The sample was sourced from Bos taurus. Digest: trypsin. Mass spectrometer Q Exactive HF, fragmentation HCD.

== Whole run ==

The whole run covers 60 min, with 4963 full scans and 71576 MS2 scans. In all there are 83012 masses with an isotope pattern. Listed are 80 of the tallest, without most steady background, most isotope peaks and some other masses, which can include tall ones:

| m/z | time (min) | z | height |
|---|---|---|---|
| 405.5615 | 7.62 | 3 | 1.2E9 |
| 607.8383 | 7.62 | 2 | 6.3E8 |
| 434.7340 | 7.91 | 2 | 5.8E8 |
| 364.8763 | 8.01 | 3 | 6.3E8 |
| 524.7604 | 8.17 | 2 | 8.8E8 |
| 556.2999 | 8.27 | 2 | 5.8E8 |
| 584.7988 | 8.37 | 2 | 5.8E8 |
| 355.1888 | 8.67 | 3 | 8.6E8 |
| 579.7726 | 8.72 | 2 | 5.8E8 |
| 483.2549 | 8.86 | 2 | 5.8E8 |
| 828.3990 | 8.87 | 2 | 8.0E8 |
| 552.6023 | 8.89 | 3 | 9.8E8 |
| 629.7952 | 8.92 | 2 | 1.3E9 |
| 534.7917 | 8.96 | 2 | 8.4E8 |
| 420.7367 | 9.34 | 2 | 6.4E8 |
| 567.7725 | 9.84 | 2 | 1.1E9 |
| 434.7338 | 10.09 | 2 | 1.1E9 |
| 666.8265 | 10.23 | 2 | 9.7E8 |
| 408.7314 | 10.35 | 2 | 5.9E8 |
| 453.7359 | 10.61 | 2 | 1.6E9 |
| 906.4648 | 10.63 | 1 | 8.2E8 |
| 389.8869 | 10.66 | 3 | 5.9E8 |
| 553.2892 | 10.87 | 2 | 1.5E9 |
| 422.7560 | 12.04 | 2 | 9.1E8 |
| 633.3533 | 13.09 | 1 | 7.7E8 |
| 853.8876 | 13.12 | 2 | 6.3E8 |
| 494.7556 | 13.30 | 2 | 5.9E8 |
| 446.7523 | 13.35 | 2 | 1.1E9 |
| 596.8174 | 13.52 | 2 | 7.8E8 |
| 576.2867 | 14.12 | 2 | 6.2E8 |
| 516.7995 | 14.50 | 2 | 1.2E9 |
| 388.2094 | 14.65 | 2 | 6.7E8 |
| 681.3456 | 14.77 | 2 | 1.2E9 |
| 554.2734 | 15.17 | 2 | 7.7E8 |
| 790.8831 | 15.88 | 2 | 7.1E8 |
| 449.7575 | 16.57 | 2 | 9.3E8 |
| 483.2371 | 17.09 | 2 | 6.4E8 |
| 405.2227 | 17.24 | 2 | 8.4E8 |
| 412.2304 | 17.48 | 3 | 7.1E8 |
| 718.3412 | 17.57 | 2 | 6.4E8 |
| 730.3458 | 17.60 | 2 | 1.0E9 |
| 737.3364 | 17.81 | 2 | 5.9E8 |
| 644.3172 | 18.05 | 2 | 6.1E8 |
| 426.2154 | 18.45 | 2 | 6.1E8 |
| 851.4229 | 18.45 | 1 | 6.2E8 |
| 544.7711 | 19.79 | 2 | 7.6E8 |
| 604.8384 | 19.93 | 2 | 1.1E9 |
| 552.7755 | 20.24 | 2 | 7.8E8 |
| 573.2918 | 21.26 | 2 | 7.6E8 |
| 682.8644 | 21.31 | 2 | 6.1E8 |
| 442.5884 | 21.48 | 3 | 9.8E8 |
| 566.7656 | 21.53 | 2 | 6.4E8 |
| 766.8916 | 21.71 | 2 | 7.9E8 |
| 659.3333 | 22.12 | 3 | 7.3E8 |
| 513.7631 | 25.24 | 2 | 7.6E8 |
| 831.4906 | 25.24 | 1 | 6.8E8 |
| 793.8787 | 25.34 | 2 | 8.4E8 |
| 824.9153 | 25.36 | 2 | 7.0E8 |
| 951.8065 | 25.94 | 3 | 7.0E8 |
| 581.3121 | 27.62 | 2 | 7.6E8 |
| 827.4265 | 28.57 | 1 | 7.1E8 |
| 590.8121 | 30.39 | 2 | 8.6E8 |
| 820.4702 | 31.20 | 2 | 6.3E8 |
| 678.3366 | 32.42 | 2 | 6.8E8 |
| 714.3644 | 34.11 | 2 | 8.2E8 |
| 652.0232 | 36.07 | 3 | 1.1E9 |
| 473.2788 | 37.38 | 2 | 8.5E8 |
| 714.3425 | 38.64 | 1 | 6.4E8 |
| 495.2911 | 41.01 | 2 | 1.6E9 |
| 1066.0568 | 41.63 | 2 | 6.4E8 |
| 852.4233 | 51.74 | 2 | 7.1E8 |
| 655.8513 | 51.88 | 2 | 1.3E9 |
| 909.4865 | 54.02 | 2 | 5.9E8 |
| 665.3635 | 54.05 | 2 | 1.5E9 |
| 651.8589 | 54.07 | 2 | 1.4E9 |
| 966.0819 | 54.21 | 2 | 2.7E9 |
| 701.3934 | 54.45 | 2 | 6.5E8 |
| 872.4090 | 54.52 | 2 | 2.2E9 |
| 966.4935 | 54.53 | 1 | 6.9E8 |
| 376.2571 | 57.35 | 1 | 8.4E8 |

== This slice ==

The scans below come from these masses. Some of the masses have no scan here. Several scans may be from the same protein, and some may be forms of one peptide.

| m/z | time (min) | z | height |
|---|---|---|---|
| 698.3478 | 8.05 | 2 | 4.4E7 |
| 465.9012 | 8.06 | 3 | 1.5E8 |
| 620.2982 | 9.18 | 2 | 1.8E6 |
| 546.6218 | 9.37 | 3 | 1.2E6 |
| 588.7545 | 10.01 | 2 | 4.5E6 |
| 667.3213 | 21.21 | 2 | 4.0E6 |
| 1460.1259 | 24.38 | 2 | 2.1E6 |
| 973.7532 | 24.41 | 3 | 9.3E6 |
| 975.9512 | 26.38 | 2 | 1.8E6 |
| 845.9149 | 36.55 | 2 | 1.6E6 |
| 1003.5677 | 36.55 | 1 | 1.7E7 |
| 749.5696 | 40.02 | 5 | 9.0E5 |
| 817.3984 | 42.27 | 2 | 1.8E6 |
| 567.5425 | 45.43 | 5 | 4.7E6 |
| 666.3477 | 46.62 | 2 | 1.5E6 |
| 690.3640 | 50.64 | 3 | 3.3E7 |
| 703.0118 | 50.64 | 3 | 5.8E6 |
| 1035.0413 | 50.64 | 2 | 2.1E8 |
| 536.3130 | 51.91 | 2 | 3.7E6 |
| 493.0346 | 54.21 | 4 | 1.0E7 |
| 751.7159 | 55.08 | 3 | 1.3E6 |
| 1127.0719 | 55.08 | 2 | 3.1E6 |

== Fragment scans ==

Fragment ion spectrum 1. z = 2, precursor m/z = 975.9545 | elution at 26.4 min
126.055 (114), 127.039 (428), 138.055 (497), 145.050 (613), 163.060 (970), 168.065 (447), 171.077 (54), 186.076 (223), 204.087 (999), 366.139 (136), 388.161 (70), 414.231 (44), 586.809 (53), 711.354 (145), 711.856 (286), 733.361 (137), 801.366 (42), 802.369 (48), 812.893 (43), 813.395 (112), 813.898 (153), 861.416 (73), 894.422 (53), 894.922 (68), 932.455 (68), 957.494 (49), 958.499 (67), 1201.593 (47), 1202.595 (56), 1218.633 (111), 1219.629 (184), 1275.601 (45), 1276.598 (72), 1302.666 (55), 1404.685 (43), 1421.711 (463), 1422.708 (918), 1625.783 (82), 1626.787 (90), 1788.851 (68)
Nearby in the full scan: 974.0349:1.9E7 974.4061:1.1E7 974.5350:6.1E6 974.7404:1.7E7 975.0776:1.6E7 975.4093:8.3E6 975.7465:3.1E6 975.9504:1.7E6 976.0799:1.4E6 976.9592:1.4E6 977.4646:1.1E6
Hits: {"SYHWN[Glycan:HexNAc2Hex2]ITAVK selected as M+2": "high, 90%"}
From: Alpha-2-macroglobulin like 1 (A2ML1, F1MB32)
Assignments: ox HexNAc fragment 138.055 | ox HexNAc-2H2O 168.065 | ox HexNAc-H2O 186.076 | ox HexNAc 204.087 | ox HexHexNAc 366.139 | b3 388.161 | Y1^2 711.354 | Y1^2 M+1 711.856 | b6 801.366 | b6 M+1 802.369 | Y2^2 812.893 | Y2^2 M+1 813.395 | Y2^2 M+2 813.898 | Y0 1218.633 | Y0 M+1 1219.629 | Y1 1421.711 | Y1 M+1 1422.708

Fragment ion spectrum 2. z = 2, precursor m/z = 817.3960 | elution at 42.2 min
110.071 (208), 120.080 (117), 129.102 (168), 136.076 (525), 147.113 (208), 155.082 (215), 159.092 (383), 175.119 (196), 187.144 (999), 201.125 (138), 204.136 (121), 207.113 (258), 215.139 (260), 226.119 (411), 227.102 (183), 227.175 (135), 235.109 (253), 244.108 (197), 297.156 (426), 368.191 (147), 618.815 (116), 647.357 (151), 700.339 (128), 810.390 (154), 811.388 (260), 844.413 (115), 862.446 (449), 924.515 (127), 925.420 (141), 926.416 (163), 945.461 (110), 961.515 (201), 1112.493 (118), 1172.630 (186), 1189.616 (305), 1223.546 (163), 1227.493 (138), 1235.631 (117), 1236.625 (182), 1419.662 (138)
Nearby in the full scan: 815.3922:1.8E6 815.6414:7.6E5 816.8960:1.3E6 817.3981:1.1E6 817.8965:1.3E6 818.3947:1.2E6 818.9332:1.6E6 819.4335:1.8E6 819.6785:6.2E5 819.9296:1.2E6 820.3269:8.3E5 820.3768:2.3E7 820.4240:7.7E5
Hits: {"TIDDPMVSQGLQCVK": "high, 90%"}
From: Alpha-2-macroglobulin like 1 (A2ML1, F1MB32)
Assignments: y1-18 129.102 | y1 147.113 | a2 187.144 | b2 215.139 | y6 647.357 | y8 862.446 | y9 961.515 | y11 1189.616 | y13 1419.662

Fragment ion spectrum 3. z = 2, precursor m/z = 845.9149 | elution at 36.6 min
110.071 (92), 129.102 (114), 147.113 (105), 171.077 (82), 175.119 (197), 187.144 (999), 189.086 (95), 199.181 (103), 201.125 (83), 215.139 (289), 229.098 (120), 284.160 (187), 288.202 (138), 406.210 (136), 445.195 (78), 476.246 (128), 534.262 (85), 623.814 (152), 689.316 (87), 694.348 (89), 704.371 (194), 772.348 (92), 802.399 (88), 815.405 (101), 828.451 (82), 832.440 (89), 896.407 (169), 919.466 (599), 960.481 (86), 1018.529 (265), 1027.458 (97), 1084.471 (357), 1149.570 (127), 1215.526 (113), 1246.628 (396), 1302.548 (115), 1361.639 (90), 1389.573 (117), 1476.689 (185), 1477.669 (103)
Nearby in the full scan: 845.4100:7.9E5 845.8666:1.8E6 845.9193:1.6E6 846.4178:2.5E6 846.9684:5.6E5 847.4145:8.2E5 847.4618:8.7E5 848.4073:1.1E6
Against scan 2, the neutral mass is about 57.04 Da heavier. Recurring here: that scan's b2 and y1. Shifted by that mass: that scan's y8 to 919.466, y9 to 1018.529, y11 to 1246.628, y13 to 1476.689.
Hits: {"TIDDPMVSQGLQC[Carbamidomethyl]VK": "very high, 99%"}
From: Alpha-2-macroglobulin like 1 (A2ML1, F1MB32)
Assignments: y1-18 129.102 | y1 147.113 | a2 187.144 | b2 215.139 | PM internal 229.098 | y3 406.210 | b4 445.195 | y4 534.262 | y11^2 623.814 | y6 704.371 | b7 772.348 | y7-17 815.405 | y7 832.440 | y8 919.466 | y9 1018.529 | b10-17 1027.458 | y10 1149.570 | y11 1246.628 | y12 1361.639 | y13 1476.689
Another precursor seems to contribute: STLSSMGMSDAFNQSK, charge 2, m/z 845.87; its peaks: b2 189.086 | y4 476.246 | y6 694.348 | y8 896.407 | y10 1084.471 | y13 1389.573

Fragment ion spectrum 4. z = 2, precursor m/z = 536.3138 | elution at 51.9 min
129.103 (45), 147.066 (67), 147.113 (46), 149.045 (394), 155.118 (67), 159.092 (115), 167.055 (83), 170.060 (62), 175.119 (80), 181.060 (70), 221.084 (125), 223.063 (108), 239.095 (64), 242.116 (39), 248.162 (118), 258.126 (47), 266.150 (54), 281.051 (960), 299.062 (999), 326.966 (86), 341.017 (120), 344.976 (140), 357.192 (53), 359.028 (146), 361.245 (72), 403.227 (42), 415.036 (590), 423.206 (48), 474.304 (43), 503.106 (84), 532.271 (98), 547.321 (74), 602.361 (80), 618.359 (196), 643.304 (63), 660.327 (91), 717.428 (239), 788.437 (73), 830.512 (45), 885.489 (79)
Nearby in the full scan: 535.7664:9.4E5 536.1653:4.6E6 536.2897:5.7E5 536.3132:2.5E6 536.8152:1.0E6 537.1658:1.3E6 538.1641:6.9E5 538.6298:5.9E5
Hits: {"AT[Dehydrated]SIVAWLTK": "low, 55%", "ATS[Dehydrated]IVAWLTK": "very low, 30%"}
The site of the modification is ambiguous.
From: Alpha-2-macroglobulin like 1 (A2ML1, F1MB32)
Assignments for the leading candidate: y1-18 129.103 | y1 147.113 | W immonium 159.092 | b3 242.116 | y2 248.162 | y3 361.245 | y4 547.321 | y5 618.359 | y6 717.428 | y7 830.512

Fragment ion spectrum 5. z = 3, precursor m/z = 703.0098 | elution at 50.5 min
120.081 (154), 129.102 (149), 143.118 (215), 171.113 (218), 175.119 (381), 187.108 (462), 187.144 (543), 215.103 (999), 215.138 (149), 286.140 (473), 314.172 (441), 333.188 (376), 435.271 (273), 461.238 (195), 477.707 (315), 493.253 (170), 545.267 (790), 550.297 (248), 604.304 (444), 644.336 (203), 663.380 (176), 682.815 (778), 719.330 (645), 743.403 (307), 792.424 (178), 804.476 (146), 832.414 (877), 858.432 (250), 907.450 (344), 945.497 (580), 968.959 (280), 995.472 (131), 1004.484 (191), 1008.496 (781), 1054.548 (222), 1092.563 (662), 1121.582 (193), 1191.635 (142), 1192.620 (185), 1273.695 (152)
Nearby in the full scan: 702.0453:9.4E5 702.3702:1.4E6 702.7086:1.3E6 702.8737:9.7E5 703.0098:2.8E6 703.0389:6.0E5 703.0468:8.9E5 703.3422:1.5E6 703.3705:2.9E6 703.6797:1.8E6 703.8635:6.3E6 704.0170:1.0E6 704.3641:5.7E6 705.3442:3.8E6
Hits: {"VASESISLEVPVDVVPDSAR, carrying a calcium ion in place of two protons (+37.947 Da) at an undetermined site": "low, 40%", "another sequence or form": "low, 60%"}
From: Alpha-2-macroglobulin like 1 (A2ML1, F1MB32), if the peptide is right
Assignments: a2 143.118 | b2 171.113 | y1 175.119 | VDV internal 314.172 | y3 333.188 | y5 545.267 | y6 644.336 | y7 743.403 | y8 858.432 | y18^2 968.959 | y19-18^2 995.472 | y19^2 1004.484 | y10 1054.548

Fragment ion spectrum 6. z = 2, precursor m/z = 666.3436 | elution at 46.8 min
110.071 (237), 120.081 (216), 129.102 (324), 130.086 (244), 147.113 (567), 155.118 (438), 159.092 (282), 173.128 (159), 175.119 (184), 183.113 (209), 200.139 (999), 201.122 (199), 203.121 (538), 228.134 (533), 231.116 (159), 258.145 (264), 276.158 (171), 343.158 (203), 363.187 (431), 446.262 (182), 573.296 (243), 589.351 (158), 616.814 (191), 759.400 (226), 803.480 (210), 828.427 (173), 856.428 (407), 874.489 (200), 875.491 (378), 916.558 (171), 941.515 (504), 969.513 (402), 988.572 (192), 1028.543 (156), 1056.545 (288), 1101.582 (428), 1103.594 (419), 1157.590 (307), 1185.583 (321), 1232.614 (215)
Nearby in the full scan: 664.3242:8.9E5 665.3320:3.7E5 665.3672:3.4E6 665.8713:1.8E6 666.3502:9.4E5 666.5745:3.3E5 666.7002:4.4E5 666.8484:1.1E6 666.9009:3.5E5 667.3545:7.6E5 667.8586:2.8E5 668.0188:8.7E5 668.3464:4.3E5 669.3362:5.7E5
Hits: {"VMWRPWISEK": "high, 90%"}
From: Alpha-2-macroglobulin like 1 (A2ML1, F1MB32)
Assignments: y1-18 129.102 | y1-17 130.086 | y1 147.113 | W immonium 159.092 | IS-28 internal 173.128 | IS-18 internal 183.113 | IS internal 201.122 | a2 203.121 | b2 231.116 | y2-18 258.145 | y2 276.158 | y3 363.187 | b4 573.296 | y9^2 616.814 | y6 759.400 | b6 856.428 | a7 941.515 | b7 969.513 | a8 1028.543 | b8 1056.545 | y8 1101.582 | a9 1157.590 | b9 1185.583 | y9 1232.614

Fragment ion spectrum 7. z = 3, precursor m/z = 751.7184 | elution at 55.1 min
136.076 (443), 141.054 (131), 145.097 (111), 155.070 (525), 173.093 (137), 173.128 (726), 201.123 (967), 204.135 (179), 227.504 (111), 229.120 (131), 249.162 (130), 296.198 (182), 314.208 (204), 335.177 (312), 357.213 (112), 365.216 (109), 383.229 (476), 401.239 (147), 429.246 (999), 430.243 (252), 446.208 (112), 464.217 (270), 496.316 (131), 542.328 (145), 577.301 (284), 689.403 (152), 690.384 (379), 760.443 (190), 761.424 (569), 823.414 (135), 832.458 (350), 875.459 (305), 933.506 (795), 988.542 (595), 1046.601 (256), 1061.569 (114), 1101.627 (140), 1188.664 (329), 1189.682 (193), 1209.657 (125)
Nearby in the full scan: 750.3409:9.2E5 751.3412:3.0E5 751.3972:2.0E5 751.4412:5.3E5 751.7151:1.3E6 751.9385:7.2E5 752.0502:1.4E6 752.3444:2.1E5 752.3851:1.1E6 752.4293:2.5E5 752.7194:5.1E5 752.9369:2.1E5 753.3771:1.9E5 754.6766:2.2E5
Hits: {"GGVDDEVSLTAYITAALLEMGK": "high, 90%"}
From: Alpha-2-macroglobulin like 1 (A2ML1, F1MB32)
Assignments: Y immonium 136.076 | y2 204.135 | y3 335.177 | ITAA internal 357.213 | VSLT internal 401.239 | y4-18 446.208 | y4 464.217 | y5 577.301 | y6 690.384 | y7 761.424 | y8 832.458 | y9 933.506 | y10 1046.601 | y11 1209.657

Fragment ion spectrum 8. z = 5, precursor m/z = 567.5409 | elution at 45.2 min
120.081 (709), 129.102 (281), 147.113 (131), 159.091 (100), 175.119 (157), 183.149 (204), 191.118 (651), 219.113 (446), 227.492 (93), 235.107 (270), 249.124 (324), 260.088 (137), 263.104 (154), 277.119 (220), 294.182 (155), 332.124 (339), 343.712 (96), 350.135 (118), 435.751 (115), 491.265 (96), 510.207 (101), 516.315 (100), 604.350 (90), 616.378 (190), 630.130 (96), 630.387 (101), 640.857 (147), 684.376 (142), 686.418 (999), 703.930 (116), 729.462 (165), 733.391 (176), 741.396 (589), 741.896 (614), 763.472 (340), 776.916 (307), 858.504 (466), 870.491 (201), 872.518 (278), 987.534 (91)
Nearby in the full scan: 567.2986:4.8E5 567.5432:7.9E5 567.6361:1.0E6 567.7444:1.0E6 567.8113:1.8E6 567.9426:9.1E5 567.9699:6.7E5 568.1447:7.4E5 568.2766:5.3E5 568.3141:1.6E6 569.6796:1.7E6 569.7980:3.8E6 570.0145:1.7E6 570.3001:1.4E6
Hits: {"AFVPLKGGSDTLIKPVLVKPEGVLVEK": "low, 60%", "another sequence or form": "low, 40%"}
From: Alpha-2-macroglobulin like 1 (A2ML1, F1MB32), if the peptide is right
Assignments: F immonium 120.081 | y1-18 129.102 | y1 147.113 | a2 191.118 | b2 219.113 | GSD internal 260.088 | y8^2 435.751 | y13^2 703.930 | y8 870.491 | y25^3 872.518

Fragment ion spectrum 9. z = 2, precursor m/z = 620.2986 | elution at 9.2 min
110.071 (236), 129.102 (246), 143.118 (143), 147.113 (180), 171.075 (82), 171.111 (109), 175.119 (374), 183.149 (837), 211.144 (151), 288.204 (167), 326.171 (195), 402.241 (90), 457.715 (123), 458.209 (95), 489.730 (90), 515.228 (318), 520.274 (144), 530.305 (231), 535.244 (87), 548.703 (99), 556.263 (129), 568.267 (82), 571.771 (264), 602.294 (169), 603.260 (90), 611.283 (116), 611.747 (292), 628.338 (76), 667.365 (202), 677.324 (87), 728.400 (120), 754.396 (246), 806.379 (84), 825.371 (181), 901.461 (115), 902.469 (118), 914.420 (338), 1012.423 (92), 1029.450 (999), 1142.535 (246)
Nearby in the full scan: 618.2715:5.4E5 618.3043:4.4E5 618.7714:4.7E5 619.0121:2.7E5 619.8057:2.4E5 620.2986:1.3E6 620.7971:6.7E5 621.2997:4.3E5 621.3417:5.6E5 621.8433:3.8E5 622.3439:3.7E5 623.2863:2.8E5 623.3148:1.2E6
Hits: {"PIDC[Carbamidomethyl]SHQNLR": "very high, 99%"}
From: Alpha-2-macroglobulin like 1 (A2ML1, F1MB32)
Assignments: H immonium 110.071 | y1 175.119 | a2 183.149 | b2 211.144 | y2 288.204 | b3 326.171 | y3 402.241 | y7^2 457.715 | y8^2 515.228 | y4 530.305 | y9^2 571.771 | precursor-18^2 611.283 | y5 667.365 | y6 754.396 | y7 914.420 | y8-17 1012.423 | y8 1029.450 | y9 1142.535

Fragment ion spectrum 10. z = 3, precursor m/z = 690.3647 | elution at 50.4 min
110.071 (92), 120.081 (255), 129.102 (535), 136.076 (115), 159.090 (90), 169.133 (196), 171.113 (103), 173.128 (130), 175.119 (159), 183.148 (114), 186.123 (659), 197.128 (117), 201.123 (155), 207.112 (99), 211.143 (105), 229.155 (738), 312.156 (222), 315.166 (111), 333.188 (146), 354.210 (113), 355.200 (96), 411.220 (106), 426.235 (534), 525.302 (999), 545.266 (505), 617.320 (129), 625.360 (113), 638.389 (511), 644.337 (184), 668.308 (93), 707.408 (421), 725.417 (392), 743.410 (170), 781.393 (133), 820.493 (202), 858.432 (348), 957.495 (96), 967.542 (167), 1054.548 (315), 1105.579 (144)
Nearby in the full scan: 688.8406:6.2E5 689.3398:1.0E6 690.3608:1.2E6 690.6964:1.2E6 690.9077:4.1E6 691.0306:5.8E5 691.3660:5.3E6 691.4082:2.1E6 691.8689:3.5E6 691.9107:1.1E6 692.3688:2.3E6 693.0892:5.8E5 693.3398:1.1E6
Hits: {"VASESISLEVPVDVVPDSAR": "high, 90%"}
From: Alpha-2-macroglobulin like 1 (A2ML1, F1MB32)
Assignments: b2 171.113 | y1 175.119 | PVD internal 312.156 | y3 333.188 | y5 545.266 | y6 644.337 | y7 743.410 | y8 858.432 | y9 957.495 | y10 1054.548

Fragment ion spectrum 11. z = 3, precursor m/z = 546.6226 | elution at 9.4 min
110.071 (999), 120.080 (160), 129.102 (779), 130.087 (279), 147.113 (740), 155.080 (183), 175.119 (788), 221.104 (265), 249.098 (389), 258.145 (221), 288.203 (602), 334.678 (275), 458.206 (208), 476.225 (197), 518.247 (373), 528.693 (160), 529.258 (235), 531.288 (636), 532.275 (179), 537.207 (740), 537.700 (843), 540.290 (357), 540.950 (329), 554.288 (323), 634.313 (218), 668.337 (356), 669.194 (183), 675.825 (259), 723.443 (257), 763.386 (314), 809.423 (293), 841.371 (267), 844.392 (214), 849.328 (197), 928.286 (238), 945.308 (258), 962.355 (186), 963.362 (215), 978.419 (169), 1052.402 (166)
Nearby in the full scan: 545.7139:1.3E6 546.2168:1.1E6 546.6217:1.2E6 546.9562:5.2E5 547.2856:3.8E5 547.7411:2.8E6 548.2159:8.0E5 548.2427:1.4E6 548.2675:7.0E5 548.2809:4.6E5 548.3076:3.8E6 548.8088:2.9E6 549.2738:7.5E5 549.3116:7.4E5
Hits: {"IKRPIDC[Carbamidomethyl]SHQN[Deamidated]LR": "moderate, 65%", "another sequence or form": "very low, 35%"}
From: Alpha-2-macroglobulin like 1 (A2ML1, F1MB32), if the peptide is right
Assignments: H immonium 110.071 | y1 175.119 | y2 288.203 | y5^2 334.678 | y7^2 458.206 | y4 531.288 | precursor-17^3 540.950 | b9^2 554.288 | y5 668.337 | b11^2 675.825 | b6 723.443

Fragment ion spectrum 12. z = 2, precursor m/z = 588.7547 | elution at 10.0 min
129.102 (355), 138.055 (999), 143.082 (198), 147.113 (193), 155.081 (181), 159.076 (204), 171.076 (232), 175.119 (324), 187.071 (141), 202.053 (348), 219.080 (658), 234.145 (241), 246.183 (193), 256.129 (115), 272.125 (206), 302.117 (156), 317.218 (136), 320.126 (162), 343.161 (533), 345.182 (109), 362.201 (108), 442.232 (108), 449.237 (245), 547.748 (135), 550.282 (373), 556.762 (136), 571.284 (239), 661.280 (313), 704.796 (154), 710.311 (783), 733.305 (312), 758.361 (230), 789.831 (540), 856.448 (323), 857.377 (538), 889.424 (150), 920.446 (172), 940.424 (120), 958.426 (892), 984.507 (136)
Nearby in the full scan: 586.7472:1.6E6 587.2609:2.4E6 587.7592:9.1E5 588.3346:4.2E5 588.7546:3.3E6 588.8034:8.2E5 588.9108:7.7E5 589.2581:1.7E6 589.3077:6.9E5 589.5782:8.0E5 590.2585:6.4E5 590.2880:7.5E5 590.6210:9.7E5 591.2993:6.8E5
Hits: {"AM[Oxidation]TFC[Carbamidomethyl]TSQSK": "very high, 99%"}
From: Alpha-2-macroglobulin like 1 (A2ML1, F1MB32)
Assignments: y1-18 129.102 | y1 147.113 | b2-64 155.081 | b2 219.080 | y2 234.145 | b3-64 256.129 | b3-18 302.117 | b3 320.126 | y3-17 345.182 | y3 362.201 | y4 449.237 | y5 550.282 | y6 710.311 | y7 857.377 | y8-18 940.424 | y8 958.426

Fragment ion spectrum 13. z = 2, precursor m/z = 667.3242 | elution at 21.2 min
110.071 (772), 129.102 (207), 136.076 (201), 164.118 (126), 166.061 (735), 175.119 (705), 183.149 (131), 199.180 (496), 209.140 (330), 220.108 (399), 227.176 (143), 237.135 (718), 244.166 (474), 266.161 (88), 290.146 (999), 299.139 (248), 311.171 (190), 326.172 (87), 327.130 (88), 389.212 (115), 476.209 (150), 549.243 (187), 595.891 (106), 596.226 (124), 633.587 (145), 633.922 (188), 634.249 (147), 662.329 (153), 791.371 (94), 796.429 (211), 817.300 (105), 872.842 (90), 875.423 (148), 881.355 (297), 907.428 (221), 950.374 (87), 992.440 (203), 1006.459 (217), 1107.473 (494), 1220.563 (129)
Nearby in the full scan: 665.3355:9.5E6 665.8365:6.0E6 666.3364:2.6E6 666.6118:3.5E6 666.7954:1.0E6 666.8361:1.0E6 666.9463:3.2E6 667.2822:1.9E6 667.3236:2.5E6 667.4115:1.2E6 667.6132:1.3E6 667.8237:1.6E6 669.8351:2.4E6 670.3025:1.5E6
Hits: {"ILN[Deamidated]SNELC[Carbamidomethyl]GGQK": "very high, 98%"}
From: Alpha-2-macroglobulin like 1 (A2ML1, F1MB32)
Assignments: y1-18 129.102 | a2 199.180 | b2 227.176 | y4 389.212 | y5 549.243 | y6 662.329 | y7 791.371 | y9 992.440 | y10 1107.473 | y11 1220.563

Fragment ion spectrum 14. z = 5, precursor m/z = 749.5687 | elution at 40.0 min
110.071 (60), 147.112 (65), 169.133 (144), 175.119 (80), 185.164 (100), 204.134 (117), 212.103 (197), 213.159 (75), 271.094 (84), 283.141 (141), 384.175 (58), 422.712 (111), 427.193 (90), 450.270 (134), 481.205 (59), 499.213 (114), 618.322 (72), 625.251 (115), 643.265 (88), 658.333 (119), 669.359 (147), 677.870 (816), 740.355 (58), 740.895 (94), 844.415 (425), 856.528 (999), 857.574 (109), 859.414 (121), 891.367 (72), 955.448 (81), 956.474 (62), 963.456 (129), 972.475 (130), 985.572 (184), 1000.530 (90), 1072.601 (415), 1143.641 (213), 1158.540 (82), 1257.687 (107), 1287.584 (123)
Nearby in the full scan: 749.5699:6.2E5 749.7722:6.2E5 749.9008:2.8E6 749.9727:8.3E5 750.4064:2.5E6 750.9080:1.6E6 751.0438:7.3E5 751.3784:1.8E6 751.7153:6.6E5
Hits: {"YSHTMAEAVNEARPMAFKPAPFQPVQPEESQVR selected as M+1": "low, 55%", "another sequence or form": "low, 45%"}
From: Alpha-2-macroglobulin like 1 (A2ML1, F1MB32), if the peptide is right
Assignments: H immonium 110.071 | y1 175.119 | y7^2 422.712 | y5 618.322 | y7 844.415 | b8 891.367 | y8-17 955.448 | y8 972.475

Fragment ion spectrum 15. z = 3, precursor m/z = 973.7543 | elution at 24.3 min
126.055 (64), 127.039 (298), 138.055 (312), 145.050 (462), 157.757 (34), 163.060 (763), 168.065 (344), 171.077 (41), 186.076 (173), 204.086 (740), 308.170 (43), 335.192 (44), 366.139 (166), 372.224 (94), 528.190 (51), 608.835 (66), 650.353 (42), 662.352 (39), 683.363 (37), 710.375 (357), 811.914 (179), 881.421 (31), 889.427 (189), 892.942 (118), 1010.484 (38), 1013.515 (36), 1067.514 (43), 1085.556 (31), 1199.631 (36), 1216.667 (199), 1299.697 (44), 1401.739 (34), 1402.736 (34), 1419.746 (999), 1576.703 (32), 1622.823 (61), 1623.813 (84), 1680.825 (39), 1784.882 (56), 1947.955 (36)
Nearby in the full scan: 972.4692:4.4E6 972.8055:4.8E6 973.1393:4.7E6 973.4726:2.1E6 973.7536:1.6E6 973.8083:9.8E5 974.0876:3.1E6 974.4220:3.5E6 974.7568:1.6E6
Hits: {"LGHVN[Glycan:HexNAc2Hex8]FTISTK": "high, 90%"}
From: Alpha-2-macroglobulin like 1 (A2ML1, F1MB32)
Assignments: ox HexNAc fragment 138.055 | ox HexNAc-2H2O 168.065 | ox HexNAc-H2O 186.076 | ox HexNAc 204.086 | b3 308.170 | y3 335.192 | ox HexHexNAc 366.139 | ox Hex2HexNAc 528.190 | Y0^2 608.835 | b6-18 650.353 | Y1^2 710.375 | Y2^2 811.914 | Y3^2 892.942 | y10-18 1085.556 | Y0 1216.667 | Y1 1419.746 | Y2 1622.823 | Y2 M+1 1623.813 | Y3 1784.882

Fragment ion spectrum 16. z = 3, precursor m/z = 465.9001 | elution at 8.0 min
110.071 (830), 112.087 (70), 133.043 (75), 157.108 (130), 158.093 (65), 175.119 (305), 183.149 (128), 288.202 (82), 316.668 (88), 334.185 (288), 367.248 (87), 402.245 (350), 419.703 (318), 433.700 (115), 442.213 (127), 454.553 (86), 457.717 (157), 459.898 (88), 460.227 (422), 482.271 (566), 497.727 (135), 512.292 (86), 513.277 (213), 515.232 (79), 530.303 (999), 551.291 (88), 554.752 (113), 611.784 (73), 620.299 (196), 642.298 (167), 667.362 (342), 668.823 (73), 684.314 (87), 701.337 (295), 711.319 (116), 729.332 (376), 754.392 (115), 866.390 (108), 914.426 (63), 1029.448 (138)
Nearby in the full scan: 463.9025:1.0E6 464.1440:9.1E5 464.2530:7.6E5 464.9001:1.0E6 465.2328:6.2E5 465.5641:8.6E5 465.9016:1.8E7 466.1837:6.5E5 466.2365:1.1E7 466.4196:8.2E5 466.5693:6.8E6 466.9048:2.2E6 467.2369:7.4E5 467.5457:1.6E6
Compared with scan 9, the neutral mass is about 156.10 Da heavier. Recurring here: that scan's y3, y4, y5, y6, y7, y7^2, y8 and y8^2. Shifted by that mass: that scan's b2 to 367.248 (b3 here), b3 to 482.271 (b4 here).
Hits: {"RPIDC[Carbamidomethyl]SHQNLR": "very high, 99%"}
From: Alpha-2-macroglobulin like 1 (A2ML1, F1MB32)
Assignments: H immonium 110.071 | R-17 immonium 112.087 | C(cam) immonium 133.043 | y1-18 157.108 | y1-17 158.093 | y1 175.119 | y2 288.202 | y5^2 334.185 | b3 367.248 | y3 402.245 | b7^2 433.700 | y7^2 457.717 | precursor-18^3 459.898 | precursor-17^3 460.227 | b4 482.271 | b8^2 497.727 | y4-18 512.292 | y4-17 513.277 | y8^2 515.232 | y4 530.303 | b9^2 554.752 | y10-17^2 611.784 | y10^2 620.299 | b5 642.298 | y5 667.362 | a6 701.337 | b6-18 711.319 | b6 729.332 | y6 754.392 | b7 866.390 | y7 914.426 | y8 1029.448

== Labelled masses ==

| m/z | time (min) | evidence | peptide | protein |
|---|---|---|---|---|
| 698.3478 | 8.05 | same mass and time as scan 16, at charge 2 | RPIDC[Carbamidomethyl]SHQNLR | A2ML1 |
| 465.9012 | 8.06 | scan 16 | RPIDC[Carbamidomethyl]SHQNLR | A2ML1 |
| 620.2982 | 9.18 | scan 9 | PIDC[Carbamidomethyl]SHQNLR | A2ML1 |
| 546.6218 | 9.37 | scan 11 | IKRPIDC[Carbamidomethyl]SHQN[Deamidated]LR (uncertain) | A2ML1, if the peptide is right |
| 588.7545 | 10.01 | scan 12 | AM[Oxidation]TFC[Carbamidomethyl]TSQSK | A2ML1 |
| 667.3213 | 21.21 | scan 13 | ILN[Deamidated]SNELC[Carbamidomethyl]GGQK | A2ML1 |
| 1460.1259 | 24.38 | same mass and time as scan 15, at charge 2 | LGHVN[Glycan:HexNAc2Hex8]FTISTK | A2ML1 |
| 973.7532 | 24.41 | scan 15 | LGHVN[Glycan:HexNAc2Hex8]FTISTK | A2ML1 |
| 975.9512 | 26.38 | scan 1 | SYHWN[Glycan:HexNAc2Hex2]ITAVK selected as M+2 | A2ML1 |
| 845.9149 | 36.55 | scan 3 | TIDDPMVSQGLQC[Carbamidomethyl]VK | A2ML1 |
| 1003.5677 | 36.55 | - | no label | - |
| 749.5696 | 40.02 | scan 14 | YSHTMAEAVNEARPMAFKPAPFQPVQPEESQVR selected as M+1 (uncertain) | A2ML1, if the peptide is right |
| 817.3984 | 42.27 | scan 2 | TIDDPMVSQGLQCVK | A2ML1 |
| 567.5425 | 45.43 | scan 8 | AFVPLKGGSDTLIKPVLVKPEGVLVEK (uncertain) | A2ML1, if the peptide is right |
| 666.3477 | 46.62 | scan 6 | VMWRPWISEK | A2ML1 |
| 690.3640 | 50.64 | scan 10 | VASESISLEVPVDVVPDSAR | A2ML1 |
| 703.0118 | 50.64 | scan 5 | VASESISLEVPVDVVPDSAR with a calcium ion in place of two protons (+37.947 Da) (unlocalised) (only a guess) | A2ML1, if the peptide is right |
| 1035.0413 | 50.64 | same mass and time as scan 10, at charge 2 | VASESISLEVPVDVVPDSAR | A2ML1 |
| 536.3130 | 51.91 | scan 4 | AT[Dehydrated]SIVAWLTK (site uncertain) | A2ML1 |
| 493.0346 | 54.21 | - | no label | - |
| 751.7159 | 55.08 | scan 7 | GGVDDEVSLTAYITAALLEMGK | A2ML1 |
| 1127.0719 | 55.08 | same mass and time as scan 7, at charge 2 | GGVDDEVSLTAYITAALLEMGK | A2ML1 |

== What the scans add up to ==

- Scans 1, 2, 3, 4, 6, 7, 9, 10, 12, 13, 15 and 16: 11 peptides of Alpha-2-macroglobulin like 1 (A2ML1, F1MB32). These scans cover residues 660-669, 691-701, 769-778, 857-889, 928-947, 1093-1129 and 1222-1231 of its 1458 residues. Scans 5, 8, 11 and 14 may belong here too.